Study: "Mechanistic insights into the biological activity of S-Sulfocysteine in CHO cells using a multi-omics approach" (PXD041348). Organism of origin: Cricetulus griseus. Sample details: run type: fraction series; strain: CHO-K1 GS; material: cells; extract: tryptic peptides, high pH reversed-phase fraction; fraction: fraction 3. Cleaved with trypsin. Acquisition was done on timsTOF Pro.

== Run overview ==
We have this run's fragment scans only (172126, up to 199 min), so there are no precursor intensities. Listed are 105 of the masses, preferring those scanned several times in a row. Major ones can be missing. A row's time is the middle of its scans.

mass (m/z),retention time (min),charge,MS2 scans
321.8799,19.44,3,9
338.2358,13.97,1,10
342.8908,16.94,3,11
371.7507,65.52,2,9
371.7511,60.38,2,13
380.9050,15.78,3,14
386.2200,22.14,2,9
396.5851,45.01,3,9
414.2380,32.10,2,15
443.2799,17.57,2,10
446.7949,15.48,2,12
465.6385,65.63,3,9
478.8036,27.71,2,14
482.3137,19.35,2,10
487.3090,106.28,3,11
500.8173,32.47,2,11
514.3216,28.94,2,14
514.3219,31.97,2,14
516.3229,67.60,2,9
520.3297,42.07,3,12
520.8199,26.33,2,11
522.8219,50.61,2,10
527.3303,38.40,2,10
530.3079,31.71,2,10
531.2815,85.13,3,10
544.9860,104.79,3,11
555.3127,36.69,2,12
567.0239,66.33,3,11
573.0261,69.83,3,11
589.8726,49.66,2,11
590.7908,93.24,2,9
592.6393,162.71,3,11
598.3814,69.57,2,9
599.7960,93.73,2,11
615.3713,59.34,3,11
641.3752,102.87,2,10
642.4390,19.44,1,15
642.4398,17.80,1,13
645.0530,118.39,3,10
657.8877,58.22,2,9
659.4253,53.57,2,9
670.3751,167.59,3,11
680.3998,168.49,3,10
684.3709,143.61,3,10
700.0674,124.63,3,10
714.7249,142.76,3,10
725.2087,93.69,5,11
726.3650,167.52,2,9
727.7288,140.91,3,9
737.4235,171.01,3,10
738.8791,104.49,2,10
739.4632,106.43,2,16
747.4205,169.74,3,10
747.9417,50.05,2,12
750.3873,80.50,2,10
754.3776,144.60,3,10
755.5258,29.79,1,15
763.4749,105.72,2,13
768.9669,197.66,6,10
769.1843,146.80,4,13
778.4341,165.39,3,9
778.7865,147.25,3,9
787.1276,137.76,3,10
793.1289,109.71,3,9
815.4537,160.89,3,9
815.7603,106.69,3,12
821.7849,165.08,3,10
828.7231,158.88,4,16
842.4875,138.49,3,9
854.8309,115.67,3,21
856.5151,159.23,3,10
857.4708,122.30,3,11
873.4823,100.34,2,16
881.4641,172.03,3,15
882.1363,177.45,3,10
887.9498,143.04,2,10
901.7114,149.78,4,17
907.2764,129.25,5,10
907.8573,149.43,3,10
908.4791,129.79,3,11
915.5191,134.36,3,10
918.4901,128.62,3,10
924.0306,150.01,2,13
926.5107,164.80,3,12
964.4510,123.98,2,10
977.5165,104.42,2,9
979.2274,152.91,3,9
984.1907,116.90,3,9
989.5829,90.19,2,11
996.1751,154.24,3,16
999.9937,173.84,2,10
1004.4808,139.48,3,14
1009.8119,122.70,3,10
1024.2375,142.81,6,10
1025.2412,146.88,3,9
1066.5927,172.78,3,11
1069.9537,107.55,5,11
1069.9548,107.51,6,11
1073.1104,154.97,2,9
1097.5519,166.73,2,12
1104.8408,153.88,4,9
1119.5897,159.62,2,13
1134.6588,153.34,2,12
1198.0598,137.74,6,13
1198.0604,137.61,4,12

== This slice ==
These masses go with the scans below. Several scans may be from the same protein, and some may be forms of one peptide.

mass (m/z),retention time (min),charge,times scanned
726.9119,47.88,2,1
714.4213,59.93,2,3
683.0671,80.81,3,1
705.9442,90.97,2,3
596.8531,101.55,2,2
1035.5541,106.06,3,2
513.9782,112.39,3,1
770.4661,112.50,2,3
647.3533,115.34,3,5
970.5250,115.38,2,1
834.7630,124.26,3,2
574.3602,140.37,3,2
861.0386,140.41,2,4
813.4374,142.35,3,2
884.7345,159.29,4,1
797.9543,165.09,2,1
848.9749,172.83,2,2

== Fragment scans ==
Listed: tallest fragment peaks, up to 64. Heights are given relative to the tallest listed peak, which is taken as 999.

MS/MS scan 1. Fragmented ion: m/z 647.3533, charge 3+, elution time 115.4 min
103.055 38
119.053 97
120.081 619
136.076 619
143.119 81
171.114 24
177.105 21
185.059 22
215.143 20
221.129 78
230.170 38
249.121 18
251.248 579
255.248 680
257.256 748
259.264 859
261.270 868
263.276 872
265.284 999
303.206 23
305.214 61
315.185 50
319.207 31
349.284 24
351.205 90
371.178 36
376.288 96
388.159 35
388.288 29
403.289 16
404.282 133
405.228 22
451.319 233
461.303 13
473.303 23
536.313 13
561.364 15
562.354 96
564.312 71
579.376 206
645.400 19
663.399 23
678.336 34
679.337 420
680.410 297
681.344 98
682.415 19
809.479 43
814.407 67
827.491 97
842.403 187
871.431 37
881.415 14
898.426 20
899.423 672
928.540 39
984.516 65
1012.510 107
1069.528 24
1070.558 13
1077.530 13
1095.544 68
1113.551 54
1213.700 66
Ranking:
  [+304.2071]-VC[+57.0215]DYGLTFTQK[+304.2071], 0.99
Ion assignments: 899.423 [b5] | 120.081 [immonium F] | 136.076 [immonium Y] | 679.337 [b3] | 451.319 [y1] | 579.376 [y2] | 842.403 [b4] | 404.282 [b1] | 1012.510 [b6] | 827.491 [y4] | 376.288 [a1] | 562.354 [y2-NH3] | 564.312 [b2] | 1095.544 [b7-H2O] | 814.407 [a4] | 984.516 [a6] | 305.214 [whole tag] | 1113.551 [b7] | 809.479 [y4-H2O] | 928.540 [y5] | 871.431 [a5] | 663.399 [y3-NH3] | 561.364 [y2-H2O] | 881.415 [b5-H2O] | 536.313 [a2]

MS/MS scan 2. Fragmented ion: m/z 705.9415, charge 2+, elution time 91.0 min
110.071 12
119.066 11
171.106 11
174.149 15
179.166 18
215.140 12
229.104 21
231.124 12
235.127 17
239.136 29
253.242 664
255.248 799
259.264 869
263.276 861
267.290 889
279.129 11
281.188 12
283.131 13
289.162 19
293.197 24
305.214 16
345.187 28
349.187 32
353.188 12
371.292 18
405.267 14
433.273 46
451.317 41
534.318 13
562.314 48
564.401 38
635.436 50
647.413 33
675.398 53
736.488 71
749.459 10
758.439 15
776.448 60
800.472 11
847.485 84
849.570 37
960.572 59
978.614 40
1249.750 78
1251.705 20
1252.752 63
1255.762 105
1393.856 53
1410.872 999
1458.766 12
Ranking:
  [+304.2071]-QELTALK[+304.2071], 0.90
Ion assignments: 1410.872 [parent] | 847.485 [b5] | 736.488 [y4] | 776.448 [b4] | 960.572 [b6] | 675.398 [b3] | 635.436 [y3] | 562.314 [b2] | 433.273 [b1] | 451.317 [y1] | 978.614 [y6] | 564.401 [y2] | 849.570 [y5] | 647.413 [a3] | 305.214 [whole tag] | 758.439 [b4-H2O] | 534.318 [a2]

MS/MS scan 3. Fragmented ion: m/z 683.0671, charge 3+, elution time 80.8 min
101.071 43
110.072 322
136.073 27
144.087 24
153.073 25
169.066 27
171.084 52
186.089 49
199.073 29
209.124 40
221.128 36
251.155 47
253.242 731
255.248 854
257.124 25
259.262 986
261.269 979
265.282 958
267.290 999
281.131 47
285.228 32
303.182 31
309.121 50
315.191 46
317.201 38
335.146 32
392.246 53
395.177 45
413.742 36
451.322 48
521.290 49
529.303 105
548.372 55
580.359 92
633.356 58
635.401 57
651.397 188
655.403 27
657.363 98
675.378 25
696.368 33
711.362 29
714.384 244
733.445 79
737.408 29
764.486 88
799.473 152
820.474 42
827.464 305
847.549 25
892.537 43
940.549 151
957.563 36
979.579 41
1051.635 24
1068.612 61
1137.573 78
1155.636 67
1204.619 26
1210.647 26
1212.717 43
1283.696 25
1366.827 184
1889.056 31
Ranking:
  [+304.2071]-SHQGLLQSQLAEK[+304.2071], 0.99
Ion assignments: 110.072 [immonium H] | 827.464 [b5] | 714.384 [b4] | 651.397 [y3] | 799.473 [a5] | 940.549 [b6] | 529.303 [b2] | 657.363 [b3] | 580.359 [y2] | 764.486 [y4] | 1155.636 [b8] | 1068.612 [b7] | 633.356 [b9-H2O++] | 392.246 [b1] | 451.322 [y1] | 892.537 [y5] | 101.071 [immonium Q] | 979.579 [y6] | 317.201 [y3-H2O++] | 696.368 [b4-H2O] | 1283.696 [b9]

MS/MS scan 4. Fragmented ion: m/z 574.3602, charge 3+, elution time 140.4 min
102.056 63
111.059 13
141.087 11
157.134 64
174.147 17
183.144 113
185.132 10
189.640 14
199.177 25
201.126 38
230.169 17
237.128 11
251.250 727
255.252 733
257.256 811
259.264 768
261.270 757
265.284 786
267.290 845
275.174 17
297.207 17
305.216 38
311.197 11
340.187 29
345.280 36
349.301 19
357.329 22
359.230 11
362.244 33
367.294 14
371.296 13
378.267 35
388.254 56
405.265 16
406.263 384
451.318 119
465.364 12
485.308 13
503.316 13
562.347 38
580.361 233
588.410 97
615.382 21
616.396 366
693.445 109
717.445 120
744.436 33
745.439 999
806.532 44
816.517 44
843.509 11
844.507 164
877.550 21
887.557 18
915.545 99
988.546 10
Ranking:
  [+304.2071]-TPLEVALLEK[+304.2071], 0.99
Ion assignments: 745.439 [b4] | 406.263 [b1] | 616.396 [b3] | 580.361 [y2] | 844.507 [b5] | 717.445 [a4] | 451.318 [y1] | 693.445 [y3] | 915.545 [b6] | 102.056 [immonium E] | 806.532 [y4] | 816.517 [a5] | 305.216 [whole tag] | 562.347 [y2-H2O] | 378.267 [a1] | 340.187 [int. PLE] | 503.316 [b2] | 485.308 [b2-H2O]

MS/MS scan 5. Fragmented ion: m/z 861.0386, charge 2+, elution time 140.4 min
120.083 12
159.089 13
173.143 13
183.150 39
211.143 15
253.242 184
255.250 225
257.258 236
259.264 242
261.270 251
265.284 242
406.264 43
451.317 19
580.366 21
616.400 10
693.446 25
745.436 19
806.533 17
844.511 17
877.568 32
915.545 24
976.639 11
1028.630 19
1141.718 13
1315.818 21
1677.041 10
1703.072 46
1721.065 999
Same neutral mass as scan 4, in a different charge state and at about the same time. Shared peaks include that scan's b3, b4, b5, b6, y1, y2, y3 and y4.
Ranking:
  [+304.2071]-TPLEVALLEK[+304.2071], 0.90
Ion assignments: 1721.065 [parent] | 406.264 [b1] | 877.568 [y5] | 693.446 [y3] | 915.545 [b6] | 1315.818 [y9] | 580.366 [y2] | 1028.630 [b7] | 451.317 [y1] | 745.436 [b4] | 844.511 [b5] | 806.533 [y4] | 1141.718 [b8] | 976.639 [y6] | 616.400 [b3]

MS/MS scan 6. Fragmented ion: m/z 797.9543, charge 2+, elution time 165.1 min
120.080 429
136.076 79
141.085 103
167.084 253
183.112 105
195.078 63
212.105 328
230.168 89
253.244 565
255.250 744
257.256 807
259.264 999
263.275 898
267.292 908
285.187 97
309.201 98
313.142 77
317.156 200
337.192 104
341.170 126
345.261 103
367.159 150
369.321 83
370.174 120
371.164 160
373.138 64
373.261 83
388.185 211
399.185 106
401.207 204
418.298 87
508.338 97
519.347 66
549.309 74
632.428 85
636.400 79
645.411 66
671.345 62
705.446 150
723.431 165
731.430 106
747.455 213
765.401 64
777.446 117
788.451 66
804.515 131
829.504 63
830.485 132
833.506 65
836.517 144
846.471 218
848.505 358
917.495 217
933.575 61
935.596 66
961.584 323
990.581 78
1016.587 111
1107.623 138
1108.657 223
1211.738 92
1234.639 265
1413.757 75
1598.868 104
Ranking:
  [+304.2071]-LTLDTIFVPNTG, 0.99
Ion assignments: 120.080 [immonium F] | 848.505 [b5] | 961.584 [b6] | 1108.657 [b7] | 747.455 [b4] | 388.185 [y4] | 830.485 [b5-H2O] | 370.174 [y4-H2O] | 418.298 [b1] | 632.428 [b3] | 519.347 [b2]

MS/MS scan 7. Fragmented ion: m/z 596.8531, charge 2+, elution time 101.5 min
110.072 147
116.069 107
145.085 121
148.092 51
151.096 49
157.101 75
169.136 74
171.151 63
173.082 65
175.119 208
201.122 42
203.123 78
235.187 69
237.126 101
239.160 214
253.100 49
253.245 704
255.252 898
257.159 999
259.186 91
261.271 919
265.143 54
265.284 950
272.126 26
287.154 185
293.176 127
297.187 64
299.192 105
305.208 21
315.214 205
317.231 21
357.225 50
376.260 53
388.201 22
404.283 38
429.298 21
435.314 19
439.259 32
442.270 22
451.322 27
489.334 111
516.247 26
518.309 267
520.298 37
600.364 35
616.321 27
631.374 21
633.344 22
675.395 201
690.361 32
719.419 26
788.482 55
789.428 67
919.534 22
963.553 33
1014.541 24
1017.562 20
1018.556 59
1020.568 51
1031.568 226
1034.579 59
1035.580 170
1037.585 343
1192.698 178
Ranking:
  [+304.2071]-VVGDLMVR, 0.99
Ion assignments: 257.159 [y2-NH3] | 518.309 [y4] | 175.119 [y1] | 675.395 [b4] | 1192.698 [parent] | 789.428 [y7] | 788.482 [b5] | 404.283 [b1] | 690.361 [y6] | 616.321 [y5-NH3] | 272.126 [int. VGD] | 633.344 [y5] | 919.534 [b6] | 388.201 [y3-NH3]

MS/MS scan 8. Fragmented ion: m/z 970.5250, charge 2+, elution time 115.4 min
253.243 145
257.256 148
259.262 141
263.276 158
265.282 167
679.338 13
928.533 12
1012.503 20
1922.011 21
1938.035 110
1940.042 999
The same neutral mass as scan 1, at another charge and at about the same time. Recurring here: scan 1's b3, b6 and y5.
Ranking:
  [+304.2071]-VC[+57.0215]DYGLTFTQK[+304.2071], 0.60
Ion assignments: 1940.042 [parent] | 1012.503 [b6] | 679.338 [b3] | 928.533 [y5]

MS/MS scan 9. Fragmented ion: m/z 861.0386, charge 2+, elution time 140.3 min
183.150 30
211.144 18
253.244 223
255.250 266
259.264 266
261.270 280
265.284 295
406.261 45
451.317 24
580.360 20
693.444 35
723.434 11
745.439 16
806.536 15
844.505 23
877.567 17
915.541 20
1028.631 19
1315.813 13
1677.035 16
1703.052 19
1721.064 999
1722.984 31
Same precursor as scan 5 and at about the same time. The peaks in common include that scan's b6, b7, y1, y2, y3, y4, y5 and y9.
Ranking:
  [+304.2071]-TPLEVALLEK[+304.2071], 0.90
Ion assignments: 1721.064 [parent] | 406.261 [b1] | 693.444 [y3] | 451.317 [y1] | 844.505 [b5] | 915.541 [b6] | 580.360 [y2] | 1028.631 [b7] | 877.567 [y5] | 745.439 [b4] | 806.536 [y4] | 1315.813 [y9]

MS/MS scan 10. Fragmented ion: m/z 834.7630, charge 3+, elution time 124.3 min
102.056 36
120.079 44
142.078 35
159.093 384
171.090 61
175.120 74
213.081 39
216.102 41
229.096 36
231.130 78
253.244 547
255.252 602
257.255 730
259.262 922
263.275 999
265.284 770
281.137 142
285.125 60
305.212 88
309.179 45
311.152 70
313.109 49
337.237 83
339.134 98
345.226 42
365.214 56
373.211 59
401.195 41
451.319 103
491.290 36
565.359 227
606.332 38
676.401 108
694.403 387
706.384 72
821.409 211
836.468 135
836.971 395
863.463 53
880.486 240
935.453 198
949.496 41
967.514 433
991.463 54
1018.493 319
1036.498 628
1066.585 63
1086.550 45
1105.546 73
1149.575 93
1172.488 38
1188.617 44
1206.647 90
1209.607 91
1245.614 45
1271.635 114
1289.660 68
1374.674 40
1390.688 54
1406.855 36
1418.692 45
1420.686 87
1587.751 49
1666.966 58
Ranking:
  [+304.2071]-WNTDNTLGTEVSWENK[+304.2071], 0.99
Ion assignments: 1036.498 [b6] | 967.514 [y5] | 694.403 [y3] | 159.093 [immonium W] | 1018.493 [b6-H2O] | 880.486 [y4] | 565.359 [y2] | 821.409 [b4] | 935.453 [b5] | 676.401 [y3-H2O] | 451.319 [y1] | 1149.575 [b7] | 305.212 [whole tag] | 706.384 [b3] | 1066.585 [y6] | 863.463 [y4-NH3] | 1418.692 [b10-H2O] | 949.496 [y5-H2O] | 102.056 [immonium E] | 491.290 [b1]

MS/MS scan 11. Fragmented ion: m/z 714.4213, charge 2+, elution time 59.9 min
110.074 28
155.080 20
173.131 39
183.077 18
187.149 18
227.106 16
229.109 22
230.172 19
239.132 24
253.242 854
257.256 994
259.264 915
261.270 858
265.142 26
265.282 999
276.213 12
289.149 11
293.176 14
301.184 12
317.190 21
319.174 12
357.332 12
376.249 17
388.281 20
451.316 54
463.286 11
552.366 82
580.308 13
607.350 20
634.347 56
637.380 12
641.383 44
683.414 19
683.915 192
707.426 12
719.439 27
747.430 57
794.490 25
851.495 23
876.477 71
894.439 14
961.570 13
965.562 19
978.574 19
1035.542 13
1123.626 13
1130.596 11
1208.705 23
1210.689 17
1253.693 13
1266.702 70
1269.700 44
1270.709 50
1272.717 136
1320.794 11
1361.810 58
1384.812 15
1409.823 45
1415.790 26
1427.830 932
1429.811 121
Ranking:
  [+304.2071]-ASGNLETK[+304.2071], 0.85
Ion assignments: 1427.830 [parent] | 552.366 [y2] | 876.477 [b6] | 747.430 [b5] | 634.347 [b4] | 451.316 [y1] | 719.439 [a5] | 794.490 [y4] | 965.562 [y6] | 376.249 [b1] | 463.286 [b2]

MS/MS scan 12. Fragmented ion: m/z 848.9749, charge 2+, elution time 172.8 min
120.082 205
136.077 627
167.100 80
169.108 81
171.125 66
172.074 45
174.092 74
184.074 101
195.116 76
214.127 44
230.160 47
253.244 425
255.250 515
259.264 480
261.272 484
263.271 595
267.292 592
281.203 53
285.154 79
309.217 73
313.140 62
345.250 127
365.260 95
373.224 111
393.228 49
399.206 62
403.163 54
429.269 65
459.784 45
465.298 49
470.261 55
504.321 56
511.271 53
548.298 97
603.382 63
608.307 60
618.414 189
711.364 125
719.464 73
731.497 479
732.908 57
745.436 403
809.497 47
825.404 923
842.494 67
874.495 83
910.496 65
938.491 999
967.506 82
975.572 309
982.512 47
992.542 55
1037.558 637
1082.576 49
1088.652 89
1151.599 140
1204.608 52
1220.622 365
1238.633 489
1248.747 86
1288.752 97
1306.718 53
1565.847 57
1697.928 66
Ranking:
  [+304.2071]-QDYNLVNSLLTL, 0.99
Ion assignments: 938.491 [b5] | 825.404 [b4] | 1037.558 [b6] | 136.077 [immonium Y] | 1238.633 [b8] | 1220.622 [b8-H2O] | 1151.599 [b7] | 711.364 [b3] | 548.298 [b2] | 910.496 [a5] | 1565.847 [b11]

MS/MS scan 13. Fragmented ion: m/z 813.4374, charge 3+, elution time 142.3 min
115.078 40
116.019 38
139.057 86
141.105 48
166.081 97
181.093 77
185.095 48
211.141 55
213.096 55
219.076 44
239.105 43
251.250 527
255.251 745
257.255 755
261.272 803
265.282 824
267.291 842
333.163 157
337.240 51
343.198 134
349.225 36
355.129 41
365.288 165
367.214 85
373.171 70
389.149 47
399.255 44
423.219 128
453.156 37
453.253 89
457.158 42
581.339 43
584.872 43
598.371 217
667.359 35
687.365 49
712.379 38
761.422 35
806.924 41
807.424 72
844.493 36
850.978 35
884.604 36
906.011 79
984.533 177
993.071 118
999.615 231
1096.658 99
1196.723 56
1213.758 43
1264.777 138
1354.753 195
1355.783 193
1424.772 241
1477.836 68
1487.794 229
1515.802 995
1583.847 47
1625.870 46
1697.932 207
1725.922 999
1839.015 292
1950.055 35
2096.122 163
Ranking:
  [+304.2071]-FK[+304.2071]DPVC[+57.0215]C[+57.0215]PLLEQPNI, 0.99
Ion assignments: 1725.922 [b9] | 1515.802 [b7] | 1839.015 [b10] | 999.615 [b3] | 1487.794 [a7] | 598.371 [b5++] | 1697.932 [a9] | 984.533 [b11++] | 2096.122 [b12] | 343.198 [y3] | 1096.658 [b4] | 807.424 [b8++ 13C] | 806.924 [b8++] | 1950.055 [b11-H2O]

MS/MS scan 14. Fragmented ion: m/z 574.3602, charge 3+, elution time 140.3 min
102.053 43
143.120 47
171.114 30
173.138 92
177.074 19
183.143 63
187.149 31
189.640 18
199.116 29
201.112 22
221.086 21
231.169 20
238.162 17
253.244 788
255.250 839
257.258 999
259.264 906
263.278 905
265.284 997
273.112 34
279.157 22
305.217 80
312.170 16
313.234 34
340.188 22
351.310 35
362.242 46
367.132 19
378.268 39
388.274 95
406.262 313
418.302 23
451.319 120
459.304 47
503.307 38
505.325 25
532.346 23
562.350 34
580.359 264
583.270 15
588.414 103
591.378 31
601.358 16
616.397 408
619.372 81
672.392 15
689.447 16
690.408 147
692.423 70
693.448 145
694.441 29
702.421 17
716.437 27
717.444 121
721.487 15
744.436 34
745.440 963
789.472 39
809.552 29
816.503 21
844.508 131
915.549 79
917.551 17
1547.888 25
The same precursor as scan 4 and at about the same time. Recurring here: that scan's b2, b3, b4, b5, b6, y1, y2 and y3.
Ranking:
  [+304.2071]-TPLEVALLEK[+304.2071], 0.99
Ion assignments: 745.440 [b4] | 616.397 [b3] | 406.262 [b1] | 580.359 [y2] | 693.448 [y3] | 844.508 [b5] | 717.444 [a4] | 451.319 [y1] | 915.549 [b6] | 378.268 [a1] | 503.307 [b2] | 562.350 [y2-H2O] | 340.188 [int. PLE]

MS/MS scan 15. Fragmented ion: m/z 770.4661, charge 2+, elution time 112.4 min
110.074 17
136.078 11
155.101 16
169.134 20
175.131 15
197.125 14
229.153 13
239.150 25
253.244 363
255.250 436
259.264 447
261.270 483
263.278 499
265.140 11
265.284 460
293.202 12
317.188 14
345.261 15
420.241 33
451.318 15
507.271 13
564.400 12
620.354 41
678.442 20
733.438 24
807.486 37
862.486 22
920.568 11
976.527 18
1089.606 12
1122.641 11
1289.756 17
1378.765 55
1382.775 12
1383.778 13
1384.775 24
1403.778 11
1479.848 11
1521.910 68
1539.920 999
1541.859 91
Ranking:
  [+304.2071]-DSLIENLK[+304.2071], 0.90
Ion assignments: 1539.920 [parent] | 620.354 [b3] | 807.486 [y4] | 420.241 [b1] | 733.438 [b4] | 862.486 [b5] | 678.442 [y3] | 976.527 [b6] | 451.318 [y1] | 507.271 [b2] | 1089.606 [b7] | 564.400 [y2] | 920.568 [y5]

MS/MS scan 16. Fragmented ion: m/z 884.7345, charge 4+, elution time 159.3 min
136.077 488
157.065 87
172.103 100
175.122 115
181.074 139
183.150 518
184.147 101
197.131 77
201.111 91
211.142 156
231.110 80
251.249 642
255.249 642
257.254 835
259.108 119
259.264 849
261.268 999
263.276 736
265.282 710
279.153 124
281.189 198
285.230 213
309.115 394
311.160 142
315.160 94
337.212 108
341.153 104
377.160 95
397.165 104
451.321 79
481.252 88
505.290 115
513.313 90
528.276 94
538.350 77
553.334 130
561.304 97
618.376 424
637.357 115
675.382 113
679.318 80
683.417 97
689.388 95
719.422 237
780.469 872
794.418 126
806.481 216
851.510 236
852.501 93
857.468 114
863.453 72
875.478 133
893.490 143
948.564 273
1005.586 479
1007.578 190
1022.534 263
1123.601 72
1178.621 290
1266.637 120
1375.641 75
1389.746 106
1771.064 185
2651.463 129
Ranking:
  [+304.2071]-AELTSSEVGLPLLQTQGLQC[+57.0215]TGPAPGLAVAPR, 0.90
Ion assignments: 780.469 [y8] | 1005.586 [y11] | 618.376 [b3] | 1178.621 [b9] | 948.564 [y10] | 1022.534 [b7] | 719.422 [b4] | 851.510 [y9] | 893.490 [b6] | 875.478 [b6-H2O] | 553.334 [int. PLLQT] | 175.122 [y1] | 505.290 [b2] | 683.417 [y7] | 513.313 [y5]

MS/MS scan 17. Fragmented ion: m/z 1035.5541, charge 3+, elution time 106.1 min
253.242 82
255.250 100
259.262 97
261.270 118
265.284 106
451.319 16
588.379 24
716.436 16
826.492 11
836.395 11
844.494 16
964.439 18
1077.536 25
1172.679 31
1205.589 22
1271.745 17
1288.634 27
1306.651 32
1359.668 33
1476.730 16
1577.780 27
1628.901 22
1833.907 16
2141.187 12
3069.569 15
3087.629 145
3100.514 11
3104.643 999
Ranking:
  [+304.2071]-C[+57.0215]QNEQLQTAVTQQVSQIQQHK[+304.2071], 0.99
Ion assignments: 3104.643 [parent] | 1359.668 [b9-H2O] | 1306.651 [b8] | 1172.679 [y7] | 1577.780 [b11] | 1288.634 [b8-H2O] | 1077.536 [b6] | 588.379 [y2] | 1205.589 [b7] | 1628.901 [y11] | 964.439 [b5] | 1271.745 [y8] | 1833.907 [b13] | 1476.730 [b10] | 844.494 [y4] | 716.436 [y3] | 451.319 [y1] | 2141.187 [y16] | 836.395 [b4]

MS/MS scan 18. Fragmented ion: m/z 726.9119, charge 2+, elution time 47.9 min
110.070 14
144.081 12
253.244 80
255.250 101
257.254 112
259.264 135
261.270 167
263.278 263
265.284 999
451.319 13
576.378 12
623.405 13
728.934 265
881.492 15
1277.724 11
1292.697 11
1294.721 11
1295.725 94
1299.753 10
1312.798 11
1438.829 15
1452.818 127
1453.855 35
Ranking:
  [+304.2071]-NFNAGGHK[+304.2071], 0.60
Ion assignments: 1452.818 [parent] | 110.070 [immonium H] | 451.319 [y1]

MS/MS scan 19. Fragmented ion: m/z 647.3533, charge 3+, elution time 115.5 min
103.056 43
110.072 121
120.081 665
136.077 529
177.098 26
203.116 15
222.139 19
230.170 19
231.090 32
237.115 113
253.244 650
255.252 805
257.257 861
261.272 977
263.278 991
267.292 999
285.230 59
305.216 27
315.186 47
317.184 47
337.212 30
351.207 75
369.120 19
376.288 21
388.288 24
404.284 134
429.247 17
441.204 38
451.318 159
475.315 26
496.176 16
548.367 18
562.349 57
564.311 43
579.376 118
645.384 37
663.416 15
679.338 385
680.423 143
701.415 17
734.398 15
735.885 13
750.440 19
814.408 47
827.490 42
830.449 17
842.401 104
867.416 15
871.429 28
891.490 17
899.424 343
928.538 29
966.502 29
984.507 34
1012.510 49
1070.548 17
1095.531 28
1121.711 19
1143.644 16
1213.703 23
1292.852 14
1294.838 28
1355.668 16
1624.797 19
The same precursor as scan 1 and at about the same time. Shared peaks include scan 1's b3, b4, b5, b6, y1, y2, y4 and y5.
Ranking:
  [+304.2071]-VC[+57.0215]DYGLTFTQK[+304.2071], 0.99
Ion assignments: 120.081 [immonium F] | 136.077 [immonium Y] | 679.338 [b3] | 899.424 [b5] | 451.318 [y1] | 680.423 [y3] | 404.284 [b1] | 579.376 [y2] | 842.401 [b4] | 562.349 [y2-NH3] | 1012.510 [b6] | 814.408 [a4] | 564.311 [b2] | 827.490 [y4] | 984.507 [a6] | 928.538 [y5] | 871.429 [a5] | 376.288 [a1]

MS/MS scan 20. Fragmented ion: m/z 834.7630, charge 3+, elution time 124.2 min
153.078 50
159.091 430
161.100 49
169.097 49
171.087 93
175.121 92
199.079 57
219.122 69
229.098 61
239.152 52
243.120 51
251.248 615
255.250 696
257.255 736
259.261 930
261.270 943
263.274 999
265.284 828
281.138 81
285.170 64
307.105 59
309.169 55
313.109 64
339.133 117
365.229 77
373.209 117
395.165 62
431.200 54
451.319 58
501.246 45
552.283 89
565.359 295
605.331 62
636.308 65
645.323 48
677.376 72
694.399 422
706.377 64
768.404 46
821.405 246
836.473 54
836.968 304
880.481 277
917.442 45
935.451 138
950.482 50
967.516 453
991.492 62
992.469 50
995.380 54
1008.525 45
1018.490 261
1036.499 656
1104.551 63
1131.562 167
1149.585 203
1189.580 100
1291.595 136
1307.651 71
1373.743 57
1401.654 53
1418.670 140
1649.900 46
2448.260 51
Same precursor as scan 10 and at about the same time. The peaks in common include scan 10's b5, b6, b7, y1, y2, y3, y4 and y5.
Ranking:
  [+304.2071]-WNTDNTLGTEVSWENK[+304.2071], 0.99
Ion assignments: 1036.499 [b6] | 967.516 [y5] | 159.091 [immonium W] | 694.399 [y3] | 565.359 [y2] | 880.481 [y4] | 1018.490 [b6-H2O] | 821.405 [b4] | 1149.585 [b7] | 1131.562 [b7-H2O] | 1418.670 [b10-H2O] | 935.451 [b5] | 373.209 [int. TLGT] | 1189.580 [b8-NH3] | 677.376 [y3-NH3] | 1307.651 [b9] | 706.377 [b3] | 605.331 [b2] | 451.319 [y1] | 950.482 [y5-NH3] | 917.442 [b5-H2O]

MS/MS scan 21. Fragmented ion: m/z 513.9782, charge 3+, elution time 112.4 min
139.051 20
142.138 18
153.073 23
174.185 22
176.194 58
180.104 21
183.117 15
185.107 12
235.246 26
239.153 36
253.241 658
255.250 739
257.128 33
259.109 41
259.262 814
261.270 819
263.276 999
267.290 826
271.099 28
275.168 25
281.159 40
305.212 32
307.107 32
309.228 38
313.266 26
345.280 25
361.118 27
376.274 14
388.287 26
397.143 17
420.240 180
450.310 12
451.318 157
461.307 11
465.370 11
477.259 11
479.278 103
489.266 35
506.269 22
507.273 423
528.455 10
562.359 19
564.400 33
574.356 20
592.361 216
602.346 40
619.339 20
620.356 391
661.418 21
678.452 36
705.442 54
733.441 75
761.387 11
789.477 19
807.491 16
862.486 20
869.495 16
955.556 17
Same neutral mass as scan 15, at another charge and at about the same time. Shared peaks include scan 15's b2, b3, b4, b5, y1, y2, y3 and y4.
Ranking:
  [+304.2071]-DSLIENLK[+304.2071], 0.99
Ion assignments: 507.273 [b2] | 620.356 [b3] | 592.361 [a3] | 420.240 [b1] | 451.318 [y1] | 479.278 [a2] | 733.441 [b4] | 705.442 [a4] | 602.346 [b3-H2O] | 678.452 [y3] | 489.266 [b2-H2O] | 564.400 [y2] | 305.212 [whole tag] | 661.418 [y3-NH3] | 862.486 [b5] | 789.477 [y4-H2O] | 807.491 [y4]

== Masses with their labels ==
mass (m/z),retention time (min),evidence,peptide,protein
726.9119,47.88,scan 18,[+304.2071]-NFNAGGHK[+304.2071] (uncertain),"Vdac3, if the peptide is right"
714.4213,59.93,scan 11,[+304.2071]-ASGNLETK[+304.2071],Vdac3
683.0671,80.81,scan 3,[+304.2071]-SHQGLLQSQLAEK[+304.2071],Uso1
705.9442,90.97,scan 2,[+304.2071]-QELTALK[+304.2071],Uso1
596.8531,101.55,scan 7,[+304.2071]-VVGDLMVR,Fhip2a
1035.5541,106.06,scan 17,[+304.2071]-C[+57.0215]QNEQLQTAVTQQVSQIQQHK[+304.2071],Uso1
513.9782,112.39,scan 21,[+304.2071]-DSLIENLK[+304.2071],Uso1
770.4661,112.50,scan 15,[+304.2071]-DSLIENLK[+304.2071],Uso1
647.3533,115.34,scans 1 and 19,[+304.2071]-VC[+57.0215]DYGLTFTQK[+304.2071],Vdac3
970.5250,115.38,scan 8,[+304.2071]-VC[+57.0215]DYGLTFTQK[+304.2071] (uncertain),"Vdac3, if the peptide is right"
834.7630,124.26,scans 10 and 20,[+304.2071]-WNTDNTLGTEVSWENK[+304.2071],Vdac3
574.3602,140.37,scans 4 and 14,[+304.2071]-TPLEVALLEK[+304.2071],Psmg1
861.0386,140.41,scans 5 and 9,[+304.2071]-TPLEVALLEK[+304.2071],Psmg1
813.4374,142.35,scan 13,[+304.2071]-FK[+304.2071]DPVC[+57.0215]C[+57.0215]PLLEQPNI,Psmg1
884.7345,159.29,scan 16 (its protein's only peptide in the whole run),[+304.2071]-AELTSSEVGLPLLQTQGLQC[+57.0215]TGPAPGLAVAPR,Ssh2 (rests on one peptide)
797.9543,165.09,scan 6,[+304.2071]-LTLDTIFVPNTG,Vdac3
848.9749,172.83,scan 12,[+304.2071]-QDYNLVNSLLTL,Fhip2a

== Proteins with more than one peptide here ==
- Scans 1, 6, 10, 11, 19 and 20: 4 peptides of Non-selective voltage-gated ion channel VDAC3 (Vdac3, A0A3L7IDB5). These scans cover residues 54-61, 64-90 and 97-108 of its 283 residues. Scans 8 and 18 may belong here too.
- Scans 2, 3, 15, 17 and 21: 4 peptides of General vesicular transport factor p115 (Uso1, A0A9J7F096). These scans cover residues 685-705, 751-771 and 799-805 of its 966 residues.
- Scans 4, 5, 9, 13 and 14: 2 peptides of Proteasome assembly chaperone 1 (Psmg1, G3I054). These scans cover residues 57-66 and 198-212 of its 289 residues.
- Scans 7 and 12: 2 peptides of FHF complex subunit HOOK interacting protein 2A (Fhip2a, A0A8C2MFB5). These scans cover residues 253-264 and 692-699 of its 760 residues.